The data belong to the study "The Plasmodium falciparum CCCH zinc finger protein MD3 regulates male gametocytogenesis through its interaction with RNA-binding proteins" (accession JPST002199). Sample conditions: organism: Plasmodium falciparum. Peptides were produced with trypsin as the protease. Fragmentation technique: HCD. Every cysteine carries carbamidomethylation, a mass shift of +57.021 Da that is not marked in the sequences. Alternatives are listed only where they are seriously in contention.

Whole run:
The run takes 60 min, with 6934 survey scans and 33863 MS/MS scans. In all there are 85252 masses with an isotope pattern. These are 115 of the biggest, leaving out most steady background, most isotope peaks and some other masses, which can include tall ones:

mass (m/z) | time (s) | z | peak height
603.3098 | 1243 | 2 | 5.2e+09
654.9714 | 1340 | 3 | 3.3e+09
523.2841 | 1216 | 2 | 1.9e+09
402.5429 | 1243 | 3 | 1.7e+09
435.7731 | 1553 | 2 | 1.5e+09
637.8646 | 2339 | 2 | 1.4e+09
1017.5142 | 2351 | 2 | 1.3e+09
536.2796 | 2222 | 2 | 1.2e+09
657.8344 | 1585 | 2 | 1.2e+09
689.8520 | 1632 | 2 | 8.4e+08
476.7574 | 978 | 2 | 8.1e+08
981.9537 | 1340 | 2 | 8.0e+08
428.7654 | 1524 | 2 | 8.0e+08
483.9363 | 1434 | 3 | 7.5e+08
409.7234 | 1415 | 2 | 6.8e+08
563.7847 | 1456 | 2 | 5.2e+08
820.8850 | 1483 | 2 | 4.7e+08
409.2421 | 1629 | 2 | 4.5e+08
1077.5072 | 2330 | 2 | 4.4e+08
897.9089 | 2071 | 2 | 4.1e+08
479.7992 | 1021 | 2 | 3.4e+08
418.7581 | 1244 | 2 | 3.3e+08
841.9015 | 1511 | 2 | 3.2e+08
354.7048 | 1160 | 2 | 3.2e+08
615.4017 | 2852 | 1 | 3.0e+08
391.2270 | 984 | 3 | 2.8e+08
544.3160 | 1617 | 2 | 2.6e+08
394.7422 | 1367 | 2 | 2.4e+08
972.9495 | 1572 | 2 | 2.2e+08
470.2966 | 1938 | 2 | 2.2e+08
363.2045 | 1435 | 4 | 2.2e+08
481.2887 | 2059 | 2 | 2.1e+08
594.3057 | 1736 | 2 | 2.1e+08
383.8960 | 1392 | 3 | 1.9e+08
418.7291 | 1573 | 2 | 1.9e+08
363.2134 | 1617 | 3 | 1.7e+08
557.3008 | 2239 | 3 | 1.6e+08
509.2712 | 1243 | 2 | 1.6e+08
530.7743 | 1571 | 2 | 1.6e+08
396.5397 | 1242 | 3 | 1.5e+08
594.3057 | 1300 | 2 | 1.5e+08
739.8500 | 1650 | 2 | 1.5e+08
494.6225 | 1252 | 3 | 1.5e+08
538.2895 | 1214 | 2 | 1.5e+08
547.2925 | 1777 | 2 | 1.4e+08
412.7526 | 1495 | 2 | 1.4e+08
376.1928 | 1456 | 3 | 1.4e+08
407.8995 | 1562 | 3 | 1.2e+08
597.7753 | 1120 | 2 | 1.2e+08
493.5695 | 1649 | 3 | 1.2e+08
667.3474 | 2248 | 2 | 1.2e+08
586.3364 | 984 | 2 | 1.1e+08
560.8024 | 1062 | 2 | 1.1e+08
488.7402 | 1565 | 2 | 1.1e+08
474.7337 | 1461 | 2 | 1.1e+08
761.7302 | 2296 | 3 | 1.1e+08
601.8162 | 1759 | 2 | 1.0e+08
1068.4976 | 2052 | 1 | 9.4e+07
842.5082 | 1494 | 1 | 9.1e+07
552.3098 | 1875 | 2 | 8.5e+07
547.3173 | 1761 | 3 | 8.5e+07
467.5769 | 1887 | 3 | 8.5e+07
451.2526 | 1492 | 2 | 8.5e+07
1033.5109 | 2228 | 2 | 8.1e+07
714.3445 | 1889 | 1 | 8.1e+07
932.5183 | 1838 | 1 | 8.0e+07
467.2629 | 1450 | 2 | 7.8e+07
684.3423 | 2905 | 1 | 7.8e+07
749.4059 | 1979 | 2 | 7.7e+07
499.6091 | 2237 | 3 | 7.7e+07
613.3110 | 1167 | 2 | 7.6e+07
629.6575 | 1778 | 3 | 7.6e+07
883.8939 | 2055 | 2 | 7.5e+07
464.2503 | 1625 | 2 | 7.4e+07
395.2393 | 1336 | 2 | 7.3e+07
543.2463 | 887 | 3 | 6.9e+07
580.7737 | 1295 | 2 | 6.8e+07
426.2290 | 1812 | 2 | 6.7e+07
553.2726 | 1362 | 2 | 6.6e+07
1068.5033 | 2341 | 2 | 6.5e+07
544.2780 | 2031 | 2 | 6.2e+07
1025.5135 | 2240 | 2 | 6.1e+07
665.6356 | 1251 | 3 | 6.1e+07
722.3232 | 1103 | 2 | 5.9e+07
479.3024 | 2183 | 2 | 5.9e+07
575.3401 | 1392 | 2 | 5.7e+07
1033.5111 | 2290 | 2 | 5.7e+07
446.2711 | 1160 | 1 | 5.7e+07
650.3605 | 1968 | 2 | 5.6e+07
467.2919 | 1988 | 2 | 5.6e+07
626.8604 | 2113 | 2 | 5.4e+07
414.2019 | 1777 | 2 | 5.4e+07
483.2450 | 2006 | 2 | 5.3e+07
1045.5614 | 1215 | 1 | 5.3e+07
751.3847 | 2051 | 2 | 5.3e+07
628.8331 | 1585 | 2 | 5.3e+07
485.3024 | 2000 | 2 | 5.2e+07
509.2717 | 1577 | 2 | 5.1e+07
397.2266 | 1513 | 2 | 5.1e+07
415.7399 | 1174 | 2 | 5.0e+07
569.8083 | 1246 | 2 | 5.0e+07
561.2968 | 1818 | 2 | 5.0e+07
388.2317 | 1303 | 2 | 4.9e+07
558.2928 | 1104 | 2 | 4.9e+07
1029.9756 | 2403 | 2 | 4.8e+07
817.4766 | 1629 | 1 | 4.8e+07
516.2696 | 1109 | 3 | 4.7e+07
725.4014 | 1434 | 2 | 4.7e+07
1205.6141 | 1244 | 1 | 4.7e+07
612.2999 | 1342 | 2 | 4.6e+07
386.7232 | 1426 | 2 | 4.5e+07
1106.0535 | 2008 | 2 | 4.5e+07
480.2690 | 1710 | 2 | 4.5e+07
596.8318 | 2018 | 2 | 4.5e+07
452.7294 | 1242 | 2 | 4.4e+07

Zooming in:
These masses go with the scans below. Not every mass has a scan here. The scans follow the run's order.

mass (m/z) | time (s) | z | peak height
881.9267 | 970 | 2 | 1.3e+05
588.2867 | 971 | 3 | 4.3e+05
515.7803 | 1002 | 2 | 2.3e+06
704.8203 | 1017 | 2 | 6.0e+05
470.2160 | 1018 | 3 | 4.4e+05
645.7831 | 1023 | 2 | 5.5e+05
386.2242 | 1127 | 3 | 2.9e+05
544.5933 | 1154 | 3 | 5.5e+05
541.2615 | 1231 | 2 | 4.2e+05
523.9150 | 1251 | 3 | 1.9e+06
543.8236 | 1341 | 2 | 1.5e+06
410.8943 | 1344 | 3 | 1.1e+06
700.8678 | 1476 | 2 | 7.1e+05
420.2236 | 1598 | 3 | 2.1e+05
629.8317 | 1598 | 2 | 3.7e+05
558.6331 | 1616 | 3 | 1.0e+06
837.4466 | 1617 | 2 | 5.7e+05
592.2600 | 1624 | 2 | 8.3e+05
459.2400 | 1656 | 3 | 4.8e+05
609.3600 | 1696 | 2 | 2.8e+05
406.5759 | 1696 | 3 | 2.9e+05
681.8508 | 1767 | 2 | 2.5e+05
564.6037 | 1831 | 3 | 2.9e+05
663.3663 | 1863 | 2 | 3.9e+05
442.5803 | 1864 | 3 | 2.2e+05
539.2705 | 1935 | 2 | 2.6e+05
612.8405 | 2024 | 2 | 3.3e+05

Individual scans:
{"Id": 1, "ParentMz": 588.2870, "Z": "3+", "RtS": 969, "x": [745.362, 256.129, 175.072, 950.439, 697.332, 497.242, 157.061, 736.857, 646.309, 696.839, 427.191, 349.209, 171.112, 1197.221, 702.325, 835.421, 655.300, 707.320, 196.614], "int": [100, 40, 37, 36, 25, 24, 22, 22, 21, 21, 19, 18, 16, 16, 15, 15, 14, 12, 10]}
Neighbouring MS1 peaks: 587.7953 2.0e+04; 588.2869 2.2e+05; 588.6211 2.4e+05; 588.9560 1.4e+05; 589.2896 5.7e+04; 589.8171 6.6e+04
Candidate sequences:
  SSVPTNNIDKNEDTTK, probability 0.99
Fragment ions:
b2-H2O: 157.061
b2: 175.072
b3-H2O: 256.129
y3: 349.209
y13+++: 497.242
y11++: 646.309
y12++: 696.839
y6: 707.320
y13-NH3++: 736.857
y13++: 745.362
y7: 835.421
y8: 950.439

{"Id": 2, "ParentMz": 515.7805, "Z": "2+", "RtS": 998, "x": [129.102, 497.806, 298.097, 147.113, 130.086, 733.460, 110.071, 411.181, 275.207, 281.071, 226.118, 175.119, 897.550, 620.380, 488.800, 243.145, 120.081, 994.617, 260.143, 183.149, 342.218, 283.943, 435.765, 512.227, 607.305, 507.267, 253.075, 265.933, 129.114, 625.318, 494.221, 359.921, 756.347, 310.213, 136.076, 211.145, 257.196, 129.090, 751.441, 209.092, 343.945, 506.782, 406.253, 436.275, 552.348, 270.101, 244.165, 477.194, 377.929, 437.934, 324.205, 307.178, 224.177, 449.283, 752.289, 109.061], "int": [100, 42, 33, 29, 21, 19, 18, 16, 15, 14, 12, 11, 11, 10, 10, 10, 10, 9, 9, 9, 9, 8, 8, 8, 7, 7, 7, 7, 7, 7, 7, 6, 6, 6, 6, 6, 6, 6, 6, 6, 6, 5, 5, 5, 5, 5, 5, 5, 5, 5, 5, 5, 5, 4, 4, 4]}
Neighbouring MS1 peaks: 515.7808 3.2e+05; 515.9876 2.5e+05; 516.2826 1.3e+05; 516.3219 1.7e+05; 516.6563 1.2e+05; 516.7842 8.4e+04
Candidate sequences:
  CHLTIMKK, probability 0.99
Fragment ions:
H immonium: 110.071
y1-H2O: 129.102
y1-NH3: 130.086
y1: 147.113
y2-H2O: 257.196
a2: 270.101
y2: 275.207
b2: 298.097
y3: 406.253
b3: 411.181
y7++: 435.765
b4-H2O: 494.221
prec-NH3++: 507.267
b4: 512.227
b5-H2O: 607.305
y5: 620.380
b5: 625.318
y6: 733.460
b6: 756.347

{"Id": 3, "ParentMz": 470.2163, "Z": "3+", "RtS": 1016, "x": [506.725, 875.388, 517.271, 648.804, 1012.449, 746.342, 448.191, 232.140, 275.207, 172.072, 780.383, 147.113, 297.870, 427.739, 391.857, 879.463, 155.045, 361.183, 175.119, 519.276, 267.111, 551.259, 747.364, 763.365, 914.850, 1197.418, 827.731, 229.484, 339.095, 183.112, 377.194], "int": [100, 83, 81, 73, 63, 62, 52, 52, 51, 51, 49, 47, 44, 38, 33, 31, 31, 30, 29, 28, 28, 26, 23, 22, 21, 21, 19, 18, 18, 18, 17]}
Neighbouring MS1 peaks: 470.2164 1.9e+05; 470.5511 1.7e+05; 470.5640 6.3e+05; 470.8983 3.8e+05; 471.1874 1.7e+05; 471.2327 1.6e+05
Candidate sequences:
  GNDNEVNFEDKK, probability 0.99
Fragment ions:
y1: 147.113
b2-NH3: 155.045
b2: 172.072
y2: 275.207
y4: 519.276
y6-NH3: 763.365
y6: 780.383
y7: 879.463

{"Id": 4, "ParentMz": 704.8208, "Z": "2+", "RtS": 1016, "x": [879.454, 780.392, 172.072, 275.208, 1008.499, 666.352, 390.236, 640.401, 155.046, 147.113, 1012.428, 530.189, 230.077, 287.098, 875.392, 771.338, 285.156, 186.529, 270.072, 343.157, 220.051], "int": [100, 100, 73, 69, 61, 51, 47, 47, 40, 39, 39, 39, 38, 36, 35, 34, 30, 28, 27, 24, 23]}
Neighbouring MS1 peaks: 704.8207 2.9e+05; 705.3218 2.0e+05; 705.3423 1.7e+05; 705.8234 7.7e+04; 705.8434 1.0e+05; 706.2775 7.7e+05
The same neutral mass as scan 3, at another charge and at about the same time. Recurring here: scan 3's b2, y1, y2, y6 and y7.
Candidate sequences:
  GNDNEVNFEDKK, probability 0.99
Fragment ions:
y1: 147.113
b2-NH3: 155.046
b2: 172.072
ND internal: 230.077
b3-NH3: 270.072
y2: 275.208
b3: 287.098
y3: 390.236
b5: 530.189
y5: 666.352
y6: 780.392
y7: 879.454
y8: 1008.499

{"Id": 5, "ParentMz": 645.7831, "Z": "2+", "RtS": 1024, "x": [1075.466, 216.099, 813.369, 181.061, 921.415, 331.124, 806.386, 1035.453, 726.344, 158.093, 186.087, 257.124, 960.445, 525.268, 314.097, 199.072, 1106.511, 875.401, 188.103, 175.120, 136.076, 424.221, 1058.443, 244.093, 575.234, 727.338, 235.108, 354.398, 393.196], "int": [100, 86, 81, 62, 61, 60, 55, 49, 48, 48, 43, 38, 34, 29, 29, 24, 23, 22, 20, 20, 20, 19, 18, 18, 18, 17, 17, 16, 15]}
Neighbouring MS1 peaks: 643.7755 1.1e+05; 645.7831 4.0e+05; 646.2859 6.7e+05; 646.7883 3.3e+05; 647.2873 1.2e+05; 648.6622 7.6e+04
Candidate sequences:
  SQDFSSNTNYK, probability 0.99
Fragment ions:
Y immonium: 136.076
a2: 188.103
b2-NH3: 199.072
b2: 216.099
FS internal: 235.108
QD internal: 244.093
b3-NH3: 314.097
b3: 331.124
y3: 424.221
y4: 525.268
y6: 726.344
y7: 813.369
y8: 960.445
y9-NH3: 1058.443
y9: 1075.466

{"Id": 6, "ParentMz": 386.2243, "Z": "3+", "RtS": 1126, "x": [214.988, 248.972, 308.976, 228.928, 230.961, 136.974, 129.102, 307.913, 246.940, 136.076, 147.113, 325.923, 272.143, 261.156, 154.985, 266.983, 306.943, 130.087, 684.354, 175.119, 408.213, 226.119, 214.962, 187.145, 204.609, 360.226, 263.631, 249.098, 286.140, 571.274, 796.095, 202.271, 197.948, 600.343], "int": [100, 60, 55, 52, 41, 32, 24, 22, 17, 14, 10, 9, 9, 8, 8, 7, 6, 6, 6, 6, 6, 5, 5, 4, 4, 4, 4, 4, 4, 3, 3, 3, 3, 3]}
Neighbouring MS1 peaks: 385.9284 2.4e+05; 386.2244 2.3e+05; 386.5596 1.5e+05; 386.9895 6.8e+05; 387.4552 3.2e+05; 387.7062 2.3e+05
Candidate sequences:
  RHNYLIVNK, probability 0.90
Fragment ions:
y1-H2O: 129.102
y1-NH3: 130.087
Y immonium: 136.076
y1: 147.113
b3++: 204.609
y2: 261.156
b4++: 286.140
y3: 360.226
b3: 408.213
b4: 571.274
b5: 684.354

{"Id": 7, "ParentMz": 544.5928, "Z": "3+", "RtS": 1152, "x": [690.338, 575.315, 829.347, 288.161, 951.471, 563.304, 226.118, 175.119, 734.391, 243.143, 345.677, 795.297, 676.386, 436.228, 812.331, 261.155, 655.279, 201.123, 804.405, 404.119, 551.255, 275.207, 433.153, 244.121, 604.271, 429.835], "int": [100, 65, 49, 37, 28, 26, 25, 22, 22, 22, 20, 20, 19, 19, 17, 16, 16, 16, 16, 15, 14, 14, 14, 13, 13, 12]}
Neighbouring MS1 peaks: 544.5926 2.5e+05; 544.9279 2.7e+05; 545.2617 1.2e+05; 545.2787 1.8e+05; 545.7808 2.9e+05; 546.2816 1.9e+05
Candidate sequences:
  NGEHLYDIDGENKK, probability 0.90
Fragment ions:
NK internal: 243.143
y2: 275.207
y5++: 288.161
y6++: 345.677
b5: 551.255
y5: 575.315
y6: 690.338
b7-NH3: 812.331
b7: 829.347

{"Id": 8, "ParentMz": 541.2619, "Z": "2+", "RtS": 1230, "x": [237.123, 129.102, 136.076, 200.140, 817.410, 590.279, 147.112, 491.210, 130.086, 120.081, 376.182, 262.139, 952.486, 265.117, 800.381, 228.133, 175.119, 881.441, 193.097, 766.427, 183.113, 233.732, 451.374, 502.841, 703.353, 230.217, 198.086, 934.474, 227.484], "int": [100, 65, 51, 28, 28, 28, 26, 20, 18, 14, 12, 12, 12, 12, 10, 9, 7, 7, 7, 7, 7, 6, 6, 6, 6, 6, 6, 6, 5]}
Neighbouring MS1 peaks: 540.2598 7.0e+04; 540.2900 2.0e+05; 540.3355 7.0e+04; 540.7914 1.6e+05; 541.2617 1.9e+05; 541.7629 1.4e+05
Candidate sequences:
  TYNIVDNDK, probability 0.99
Fragment ions:
y1-H2O: 129.102
y1-NH3: 130.086
Y immonium: 136.076
y1: 147.112
NI-CO internal: 200.140
NI internal: 228.133
a2: 237.123
y2: 262.139
b2: 265.117
y3: 376.182
y4: 491.210
y5: 590.279
y6: 703.353
y7-NH3: 800.381
y7: 817.410

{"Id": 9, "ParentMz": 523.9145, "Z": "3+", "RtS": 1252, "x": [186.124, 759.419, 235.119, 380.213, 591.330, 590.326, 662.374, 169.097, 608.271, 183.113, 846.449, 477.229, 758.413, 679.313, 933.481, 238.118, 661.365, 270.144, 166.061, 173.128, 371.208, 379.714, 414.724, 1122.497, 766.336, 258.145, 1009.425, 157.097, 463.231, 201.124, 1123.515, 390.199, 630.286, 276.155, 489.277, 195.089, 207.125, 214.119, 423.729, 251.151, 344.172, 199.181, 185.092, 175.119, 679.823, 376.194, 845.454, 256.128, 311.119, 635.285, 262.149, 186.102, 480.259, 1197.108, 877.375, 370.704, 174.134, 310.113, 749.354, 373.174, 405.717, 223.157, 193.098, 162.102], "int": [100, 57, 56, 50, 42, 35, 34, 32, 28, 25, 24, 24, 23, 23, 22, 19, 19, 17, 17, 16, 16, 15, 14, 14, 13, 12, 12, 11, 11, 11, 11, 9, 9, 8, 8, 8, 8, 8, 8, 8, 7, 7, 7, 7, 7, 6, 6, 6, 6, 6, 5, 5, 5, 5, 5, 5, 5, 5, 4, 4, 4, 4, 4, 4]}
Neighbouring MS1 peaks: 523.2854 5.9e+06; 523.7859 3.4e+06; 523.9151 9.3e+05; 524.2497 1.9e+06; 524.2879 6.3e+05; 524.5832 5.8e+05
Candidate sequences:
  NVPHLDQSAMSNEK, probability 0.99
Fragment ions:
a2: 186.124
b2: 214.119
y2-H2O: 258.145
y2: 276.155
y3-NH3: 373.174
y3: 390.199
PHLD internal: 463.231
y4: 477.229
y5: 608.271
y11++: 630.286
y6: 679.313
y7: 766.336
y8-NH3: 877.375
y9: 1009.425
y10: 1122.497

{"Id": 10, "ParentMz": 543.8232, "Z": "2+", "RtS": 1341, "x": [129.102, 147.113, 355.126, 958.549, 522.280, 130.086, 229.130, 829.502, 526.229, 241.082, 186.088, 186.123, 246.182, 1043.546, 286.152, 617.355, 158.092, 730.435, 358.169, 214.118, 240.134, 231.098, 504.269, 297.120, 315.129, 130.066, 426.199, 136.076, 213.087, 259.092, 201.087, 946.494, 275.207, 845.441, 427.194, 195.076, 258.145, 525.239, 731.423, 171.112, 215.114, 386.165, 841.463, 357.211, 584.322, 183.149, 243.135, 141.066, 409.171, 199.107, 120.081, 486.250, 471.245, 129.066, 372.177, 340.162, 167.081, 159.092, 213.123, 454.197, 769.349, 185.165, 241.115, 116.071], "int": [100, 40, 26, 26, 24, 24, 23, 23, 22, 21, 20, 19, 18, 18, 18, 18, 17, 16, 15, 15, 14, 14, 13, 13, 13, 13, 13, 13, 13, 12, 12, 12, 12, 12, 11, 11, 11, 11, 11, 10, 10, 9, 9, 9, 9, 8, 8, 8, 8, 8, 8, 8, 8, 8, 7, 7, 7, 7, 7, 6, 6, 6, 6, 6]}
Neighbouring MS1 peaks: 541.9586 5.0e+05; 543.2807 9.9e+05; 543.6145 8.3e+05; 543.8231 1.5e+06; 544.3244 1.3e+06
Candidate sequences:
  KEVIIEEVK, probability 0.99
Fragment ions:
y1-H2O: 129.102
y1-NH3: 130.086
y1: 147.113
b2-H2O: 240.134
b2-NH3: 241.115
y2: 246.182
b2: 258.145
b3: 357.211
IEE internal: 372.177
IEEV internal: 471.245
y4-H2O: 486.250
y4: 504.269
y5: 617.355
y6: 730.435
y7: 829.502
b7: 841.463
y8: 958.549

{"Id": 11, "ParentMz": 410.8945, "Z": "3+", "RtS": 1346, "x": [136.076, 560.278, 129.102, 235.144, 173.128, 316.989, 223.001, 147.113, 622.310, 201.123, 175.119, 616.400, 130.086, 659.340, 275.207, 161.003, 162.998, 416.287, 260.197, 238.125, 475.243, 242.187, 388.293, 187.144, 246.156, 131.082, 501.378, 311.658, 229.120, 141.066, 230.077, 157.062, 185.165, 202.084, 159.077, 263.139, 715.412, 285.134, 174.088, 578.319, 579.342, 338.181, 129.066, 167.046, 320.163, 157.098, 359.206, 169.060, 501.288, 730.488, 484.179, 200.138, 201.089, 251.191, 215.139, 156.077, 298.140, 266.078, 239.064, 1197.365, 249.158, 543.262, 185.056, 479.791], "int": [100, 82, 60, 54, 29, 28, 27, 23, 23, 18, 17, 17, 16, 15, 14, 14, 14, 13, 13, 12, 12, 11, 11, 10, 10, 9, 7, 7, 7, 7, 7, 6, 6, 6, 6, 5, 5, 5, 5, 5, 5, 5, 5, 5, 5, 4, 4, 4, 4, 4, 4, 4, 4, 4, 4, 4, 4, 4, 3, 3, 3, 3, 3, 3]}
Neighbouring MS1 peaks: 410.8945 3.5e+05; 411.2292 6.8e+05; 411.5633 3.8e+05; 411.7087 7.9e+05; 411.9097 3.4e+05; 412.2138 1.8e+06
Candidate sequences:
  NSADNIDIIKK, probability 0.90
Fragment ions:
y1-H2O: 129.102
y1-NH3: 130.086
y1: 147.113
a2: 174.088
b2-NH3: 185.056
b2: 202.084
y4++: 251.191
y2: 275.207
y3: 388.293
b5-H2O: 484.179
y4: 501.378
y5: 616.400

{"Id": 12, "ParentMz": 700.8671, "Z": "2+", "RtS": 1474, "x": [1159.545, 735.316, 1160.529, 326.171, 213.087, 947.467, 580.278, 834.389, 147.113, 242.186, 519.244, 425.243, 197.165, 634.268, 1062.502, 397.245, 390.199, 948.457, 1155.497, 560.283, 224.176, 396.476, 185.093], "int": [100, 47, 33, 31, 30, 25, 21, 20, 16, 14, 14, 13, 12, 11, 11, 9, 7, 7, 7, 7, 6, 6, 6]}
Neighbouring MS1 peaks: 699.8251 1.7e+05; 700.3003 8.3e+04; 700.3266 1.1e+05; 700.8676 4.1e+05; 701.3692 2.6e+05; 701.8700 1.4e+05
Candidate sequences:
  KIPDLVTDENEK, probability 0.99
Fragment ions:
y1: 147.113
PD-CO internal: 185.093
PD internal: 213.087
b2-H2O: 224.176
b2: 242.186
IPD internal: 326.171
y3: 390.199
y4: 519.244
y10++: 580.278
y5: 634.268
y6: 735.316
y7: 834.389
y8: 947.467
y9: 1062.502
y10: 1159.545

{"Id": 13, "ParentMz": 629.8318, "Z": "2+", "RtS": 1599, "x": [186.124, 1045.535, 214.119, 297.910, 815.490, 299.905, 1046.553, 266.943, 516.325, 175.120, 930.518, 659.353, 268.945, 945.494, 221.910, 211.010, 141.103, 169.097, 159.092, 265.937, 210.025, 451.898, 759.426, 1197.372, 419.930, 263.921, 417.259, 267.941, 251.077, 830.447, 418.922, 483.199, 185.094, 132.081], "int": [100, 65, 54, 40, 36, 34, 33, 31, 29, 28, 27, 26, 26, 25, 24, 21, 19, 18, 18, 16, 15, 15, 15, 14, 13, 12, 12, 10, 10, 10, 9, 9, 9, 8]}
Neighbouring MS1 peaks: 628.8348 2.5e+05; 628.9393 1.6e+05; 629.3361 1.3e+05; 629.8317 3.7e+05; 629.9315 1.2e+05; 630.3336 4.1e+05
Candidate sequences:
  NVDDWIVNKR, probability 0.99
Fragment ions:
W immonium: 159.092
y1: 175.120
a2: 186.124
b2: 214.119
y3: 417.259
y4: 516.325
y6: 815.490
y7: 930.518
y8: 1045.535

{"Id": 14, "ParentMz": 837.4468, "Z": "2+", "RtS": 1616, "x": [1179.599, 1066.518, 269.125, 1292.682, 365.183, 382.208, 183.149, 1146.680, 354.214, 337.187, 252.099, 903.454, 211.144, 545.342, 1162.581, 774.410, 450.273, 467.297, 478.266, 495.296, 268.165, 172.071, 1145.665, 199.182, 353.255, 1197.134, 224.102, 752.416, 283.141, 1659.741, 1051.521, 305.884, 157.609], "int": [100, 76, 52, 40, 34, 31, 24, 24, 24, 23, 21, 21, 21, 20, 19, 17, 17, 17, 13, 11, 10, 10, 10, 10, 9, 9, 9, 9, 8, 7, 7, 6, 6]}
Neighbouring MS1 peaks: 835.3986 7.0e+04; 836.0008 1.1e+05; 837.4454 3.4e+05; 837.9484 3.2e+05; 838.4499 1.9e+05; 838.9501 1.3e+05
Candidate sequences:
  NGPLIIYENDNGVKK, probability 0.99
Fragment ions:
b2: 172.071
PL-CO internal: 183.149
PL internal: 211.144
b3-NH3: 252.099
GPL internal: 268.165
b3: 269.125
a4: 354.214
b4-NH3: 365.183
b4: 382.208
a5: 467.297
b5-NH3: 478.266
b5: 495.296
y5: 545.342
y7: 774.410
y8: 903.454
y9: 1066.518
y10-NH3: 1162.581
y10: 1179.599
y11: 1292.682

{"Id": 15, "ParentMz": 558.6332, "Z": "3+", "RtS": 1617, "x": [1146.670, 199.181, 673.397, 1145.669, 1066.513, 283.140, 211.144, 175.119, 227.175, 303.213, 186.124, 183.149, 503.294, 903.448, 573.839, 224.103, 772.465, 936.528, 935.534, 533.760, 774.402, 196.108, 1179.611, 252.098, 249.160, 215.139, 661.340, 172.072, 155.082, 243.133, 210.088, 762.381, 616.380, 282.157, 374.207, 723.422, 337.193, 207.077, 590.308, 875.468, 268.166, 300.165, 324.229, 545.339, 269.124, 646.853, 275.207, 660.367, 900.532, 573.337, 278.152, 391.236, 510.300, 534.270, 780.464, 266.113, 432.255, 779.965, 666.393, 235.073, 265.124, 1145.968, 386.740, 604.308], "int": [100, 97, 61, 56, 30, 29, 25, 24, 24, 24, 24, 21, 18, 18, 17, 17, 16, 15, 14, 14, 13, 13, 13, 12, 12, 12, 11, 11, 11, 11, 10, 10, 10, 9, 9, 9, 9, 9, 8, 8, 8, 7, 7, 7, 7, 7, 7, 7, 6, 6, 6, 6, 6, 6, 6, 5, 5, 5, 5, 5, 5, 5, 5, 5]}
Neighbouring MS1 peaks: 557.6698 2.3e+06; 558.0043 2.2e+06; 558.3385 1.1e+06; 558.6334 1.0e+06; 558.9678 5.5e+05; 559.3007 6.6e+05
Same neutral mass as scan 14, at another charge and at about the same time. Recurring here: scan 14's b2, b3, y5, y7, y8, y9 and y10.
Candidate sequences:
  NGPLIIYENDNGVKK, probability 0.99
Fragment ions:
b2: 172.072
b3-NH3: 252.098
b3: 269.124
y2: 275.207
y9++: 533.760
y5: 545.339
y10++: 590.308
y11++: 646.853
y6: 660.367
y7: 774.402
y8: 903.448
y9: 1066.513
y10: 1179.611
Probable co-eluting peptide: IINGKPLYVGLAEKR, charge 3, m/z 557.67; its peaks: y1 175.119, b2 227.175, y2 303.213, y3 432.255, y4 503.294, y5 616.380, y6 673.397, y7 772.465, y8 935.534, y10 1145.669

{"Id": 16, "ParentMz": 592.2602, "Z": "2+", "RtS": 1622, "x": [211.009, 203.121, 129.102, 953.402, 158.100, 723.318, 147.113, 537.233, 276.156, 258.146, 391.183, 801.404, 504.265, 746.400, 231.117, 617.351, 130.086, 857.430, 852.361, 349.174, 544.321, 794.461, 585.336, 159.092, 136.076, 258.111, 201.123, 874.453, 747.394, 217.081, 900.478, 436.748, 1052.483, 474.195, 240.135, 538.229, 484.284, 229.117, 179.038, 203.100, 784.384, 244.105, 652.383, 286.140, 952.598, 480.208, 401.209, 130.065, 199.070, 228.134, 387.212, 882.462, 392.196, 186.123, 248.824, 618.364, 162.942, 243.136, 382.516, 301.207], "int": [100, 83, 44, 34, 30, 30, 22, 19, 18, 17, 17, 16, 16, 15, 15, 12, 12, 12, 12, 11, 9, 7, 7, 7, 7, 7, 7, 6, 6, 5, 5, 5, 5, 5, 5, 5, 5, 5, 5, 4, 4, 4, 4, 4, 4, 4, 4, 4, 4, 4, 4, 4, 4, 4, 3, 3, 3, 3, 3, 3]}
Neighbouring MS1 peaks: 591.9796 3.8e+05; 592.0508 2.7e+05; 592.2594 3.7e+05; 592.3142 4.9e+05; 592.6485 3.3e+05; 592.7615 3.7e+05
Candidate sequences:
  MVTEWGMSDK, probability 0.99
Fragment ions:
y1-H2O: 129.102
y1-NH3: 130.086
y1: 147.113
W immonium: 159.092
a2: 203.121
b2: 231.117
y3: 349.174
y4: 480.208
y5: 537.233
y6: 723.318
y7: 852.361
y8: 953.402
y9: 1052.483
Probable co-eluting peptide: KKNVDSEVQEIIDEK, charge 3, m/z 591.98; its peaks: y2 276.156, y3 391.183, y4 504.265, b5 585.336, y5 617.351, y7 874.453, b8 900.478

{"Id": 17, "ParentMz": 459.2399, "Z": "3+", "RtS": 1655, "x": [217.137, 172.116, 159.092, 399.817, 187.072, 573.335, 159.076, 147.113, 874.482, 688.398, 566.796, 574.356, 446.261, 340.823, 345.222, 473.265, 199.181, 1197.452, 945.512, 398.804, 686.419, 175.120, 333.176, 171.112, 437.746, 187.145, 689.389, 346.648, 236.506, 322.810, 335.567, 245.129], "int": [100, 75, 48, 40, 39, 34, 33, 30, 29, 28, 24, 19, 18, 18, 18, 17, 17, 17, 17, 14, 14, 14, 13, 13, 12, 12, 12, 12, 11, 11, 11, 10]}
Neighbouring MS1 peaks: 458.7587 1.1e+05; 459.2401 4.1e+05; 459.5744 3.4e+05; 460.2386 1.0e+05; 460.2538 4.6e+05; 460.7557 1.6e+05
Candidate sequences:
  MIGEAWNKLGEK, probability 0.99
Fragment ions:
y1: 147.113
GE-CO internal: 159.076
W immonium: 159.092
IG internal: 171.112
GE internal: 187.072
a2: 217.137
b2: 245.129
y3: 333.176
y7++: 437.746
y4: 446.261
y8++: 473.265
y5: 574.356
y6: 688.398
y7: 874.482
y8: 945.512

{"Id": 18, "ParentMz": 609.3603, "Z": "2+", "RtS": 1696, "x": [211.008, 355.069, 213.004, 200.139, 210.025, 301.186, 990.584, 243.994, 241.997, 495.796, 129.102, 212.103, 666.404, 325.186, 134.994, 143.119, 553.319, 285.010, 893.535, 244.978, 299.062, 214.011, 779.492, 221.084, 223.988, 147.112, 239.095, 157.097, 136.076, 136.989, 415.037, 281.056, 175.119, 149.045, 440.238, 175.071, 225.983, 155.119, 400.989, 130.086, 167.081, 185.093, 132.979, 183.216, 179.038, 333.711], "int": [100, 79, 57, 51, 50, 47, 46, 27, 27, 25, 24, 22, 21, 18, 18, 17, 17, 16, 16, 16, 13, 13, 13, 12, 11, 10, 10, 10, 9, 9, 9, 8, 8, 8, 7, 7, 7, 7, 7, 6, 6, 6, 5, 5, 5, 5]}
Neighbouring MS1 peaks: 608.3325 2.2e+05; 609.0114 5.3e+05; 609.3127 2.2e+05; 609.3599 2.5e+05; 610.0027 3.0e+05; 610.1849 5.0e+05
Candidate sequences:
  NIPNIIIHQR, probability 0.99
Fragment ions:
y1: 175.119
a2: 200.139
b3: 325.186
y5++: 333.711
y3: 440.238
y8++: 495.796
y4: 553.319
y5: 666.404
y6: 779.492
y7: 893.535
y8: 990.584

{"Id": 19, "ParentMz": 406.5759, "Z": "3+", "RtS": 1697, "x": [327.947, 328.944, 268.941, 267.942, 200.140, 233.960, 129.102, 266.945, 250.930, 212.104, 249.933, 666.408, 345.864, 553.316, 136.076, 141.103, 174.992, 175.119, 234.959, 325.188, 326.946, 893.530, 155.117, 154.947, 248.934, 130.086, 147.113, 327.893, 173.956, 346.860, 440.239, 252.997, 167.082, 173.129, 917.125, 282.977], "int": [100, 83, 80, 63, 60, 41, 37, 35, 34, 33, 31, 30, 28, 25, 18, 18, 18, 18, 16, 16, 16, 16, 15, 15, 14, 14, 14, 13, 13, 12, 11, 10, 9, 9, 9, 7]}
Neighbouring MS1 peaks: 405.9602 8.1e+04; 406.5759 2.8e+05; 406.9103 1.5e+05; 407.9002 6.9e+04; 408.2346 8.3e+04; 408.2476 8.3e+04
The same neutral mass as scan 18, at another charge and at about the same time. Recurring here: that scan's b3, y1, y3, y4, y5 and y7.
Candidate sequences:
  NIPNIIIHQR, probability 0.95
Fragment ions:
y1: 175.119
a2: 200.140
b3: 325.188
y3: 440.239
y4: 553.316
y5: 666.408
y7: 893.530

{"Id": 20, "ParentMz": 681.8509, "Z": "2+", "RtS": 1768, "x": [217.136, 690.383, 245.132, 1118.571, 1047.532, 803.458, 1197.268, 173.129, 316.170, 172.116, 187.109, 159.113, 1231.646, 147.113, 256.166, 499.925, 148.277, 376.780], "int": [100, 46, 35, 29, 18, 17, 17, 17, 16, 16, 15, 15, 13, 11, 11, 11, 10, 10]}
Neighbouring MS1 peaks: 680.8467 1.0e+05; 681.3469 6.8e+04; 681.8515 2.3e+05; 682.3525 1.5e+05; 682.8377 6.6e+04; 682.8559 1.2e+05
Candidate sequences:
  MLADELGTASNIK, probability 0.99
Fragment ions:
y1: 147.113
a2: 217.136
b2: 245.132
b3: 316.170
y7: 690.383
y8: 803.458
y10: 1047.532
y11: 1118.571
y12: 1231.646

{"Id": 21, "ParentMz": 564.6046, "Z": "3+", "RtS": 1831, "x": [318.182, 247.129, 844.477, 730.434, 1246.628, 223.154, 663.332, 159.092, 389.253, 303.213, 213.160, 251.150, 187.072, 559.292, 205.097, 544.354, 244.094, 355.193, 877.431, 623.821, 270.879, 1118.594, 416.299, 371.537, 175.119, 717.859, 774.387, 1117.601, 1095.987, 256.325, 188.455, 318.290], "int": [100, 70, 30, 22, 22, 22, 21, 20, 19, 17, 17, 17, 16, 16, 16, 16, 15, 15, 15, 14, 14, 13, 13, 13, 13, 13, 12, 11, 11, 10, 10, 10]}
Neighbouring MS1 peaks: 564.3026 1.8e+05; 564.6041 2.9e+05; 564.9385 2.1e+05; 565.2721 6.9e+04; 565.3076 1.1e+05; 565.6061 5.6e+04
Candidate sequences:
  AGEGMESWNWQIRK, probability 0.99
Fragment ions:
W immonium: 159.092
GEG internal: 244.094
y2: 303.213
y3: 416.299
y4: 544.354
y8++: 559.292
y9++: 623.821
y11++: 717.859
y5: 730.434
y6: 844.477
y8: 1117.601
y8 M+1: 1118.594
y9: 1246.628

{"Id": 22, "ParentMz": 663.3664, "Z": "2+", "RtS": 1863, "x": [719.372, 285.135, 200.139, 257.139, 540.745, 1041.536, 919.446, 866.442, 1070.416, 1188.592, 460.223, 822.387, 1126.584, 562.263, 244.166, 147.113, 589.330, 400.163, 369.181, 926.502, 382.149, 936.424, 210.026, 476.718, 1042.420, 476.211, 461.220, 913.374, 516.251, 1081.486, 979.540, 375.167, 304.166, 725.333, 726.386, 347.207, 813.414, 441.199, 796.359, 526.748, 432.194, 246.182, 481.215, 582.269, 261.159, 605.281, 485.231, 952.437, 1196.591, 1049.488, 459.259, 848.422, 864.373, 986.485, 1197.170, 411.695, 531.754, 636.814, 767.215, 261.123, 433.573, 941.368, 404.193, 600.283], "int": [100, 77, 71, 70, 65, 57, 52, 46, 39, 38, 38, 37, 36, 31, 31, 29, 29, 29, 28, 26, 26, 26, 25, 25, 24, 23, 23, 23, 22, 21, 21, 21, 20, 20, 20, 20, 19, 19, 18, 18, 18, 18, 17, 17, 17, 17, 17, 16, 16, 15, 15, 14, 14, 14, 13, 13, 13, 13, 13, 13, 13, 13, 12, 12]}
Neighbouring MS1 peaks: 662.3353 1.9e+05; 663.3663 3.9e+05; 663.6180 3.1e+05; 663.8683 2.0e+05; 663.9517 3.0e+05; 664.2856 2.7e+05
Candidate sequences:
  AKFLFPYNTPK, probability 0.99
Fragment ions:
y1: 147.113
b2: 200.139
y2: 244.166
b3: 347.207
PYN internal: 375.167
y4: 459.259
PYNT internal: 476.211
y6: 719.372
y7: 866.442
y9: 1126.584

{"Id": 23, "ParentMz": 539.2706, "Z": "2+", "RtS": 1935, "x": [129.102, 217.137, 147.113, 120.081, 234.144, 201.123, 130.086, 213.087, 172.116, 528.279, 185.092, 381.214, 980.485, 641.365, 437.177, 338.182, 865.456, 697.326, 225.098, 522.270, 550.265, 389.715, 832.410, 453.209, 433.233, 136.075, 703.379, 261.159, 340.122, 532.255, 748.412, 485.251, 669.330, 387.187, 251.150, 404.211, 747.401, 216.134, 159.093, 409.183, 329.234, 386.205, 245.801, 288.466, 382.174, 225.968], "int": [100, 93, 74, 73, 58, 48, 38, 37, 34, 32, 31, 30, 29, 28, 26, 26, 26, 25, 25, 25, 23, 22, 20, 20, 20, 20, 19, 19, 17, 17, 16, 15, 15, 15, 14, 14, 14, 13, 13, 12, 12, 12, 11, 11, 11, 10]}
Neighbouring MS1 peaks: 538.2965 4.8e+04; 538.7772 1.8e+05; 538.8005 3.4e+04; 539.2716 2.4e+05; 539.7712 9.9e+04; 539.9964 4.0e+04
Candidate sequences:
  PDSHLFFSK, probability 0.99
Fragment ions:
F immonium: 120.081
y1-H2O: 129.102
y1-NH3: 130.086
y1: 147.113
a2: 185.092
b2: 213.087
y2-H2O: 216.134
SH internal: 225.098
y2: 234.144
HL internal: 251.150
LF internal: 261.159
SHL internal: 338.182
DSH internal: 340.122
y3: 381.214
FFS internal: 382.174
y6++: 389.715
a4: 409.183
y7++: 433.233
b4: 437.177
DSHL internal: 453.209
SHLF internal: 485.251
a5: 522.270
y4: 528.279
b5-H2O: 532.255
b5: 550.265
y5: 641.365
a6: 669.330
b6: 697.326
y7: 865.456
y8: 980.485

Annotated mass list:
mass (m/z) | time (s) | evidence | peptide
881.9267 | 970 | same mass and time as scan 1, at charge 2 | SSVPTNNIDKNEDTTK
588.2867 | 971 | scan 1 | SSVPTNNIDKNEDTTK
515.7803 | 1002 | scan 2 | CHLTIMKK
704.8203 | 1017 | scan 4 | GNDNEVNFEDKK
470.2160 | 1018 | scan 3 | GNDNEVNFEDKK
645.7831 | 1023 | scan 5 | SQDFSSNTNYK
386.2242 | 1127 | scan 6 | RHNYLIVNK
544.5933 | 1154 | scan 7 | NGEHLYDIDGENKK
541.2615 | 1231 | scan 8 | TYNIVDNDK
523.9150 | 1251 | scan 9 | NVPHLDQSAMSNEK
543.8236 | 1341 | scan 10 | KEVIIEEVK
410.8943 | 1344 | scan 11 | NSADNIDIIKK
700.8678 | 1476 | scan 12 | KIPDLVTDENEK
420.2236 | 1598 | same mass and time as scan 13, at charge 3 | NVDDWIVNKR
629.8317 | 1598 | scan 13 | NVDDWIVNKR
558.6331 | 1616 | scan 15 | NGPLIIYENDNGVKK
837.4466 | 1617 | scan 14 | NGPLIIYENDNGVKK
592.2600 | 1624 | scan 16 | MVTEWGMSDK
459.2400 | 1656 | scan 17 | MIGEAWNKLGEK
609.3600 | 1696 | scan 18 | NIPNIIIHQR
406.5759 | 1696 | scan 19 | NIPNIIIHQR
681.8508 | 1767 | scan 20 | MLADELGTASNIK
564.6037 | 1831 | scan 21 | AGEGMESWNWQIRK
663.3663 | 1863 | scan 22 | AKFLFPYNTPK
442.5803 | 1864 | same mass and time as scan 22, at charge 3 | AKFLFPYNTPK
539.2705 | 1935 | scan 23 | PDSHLFFSK
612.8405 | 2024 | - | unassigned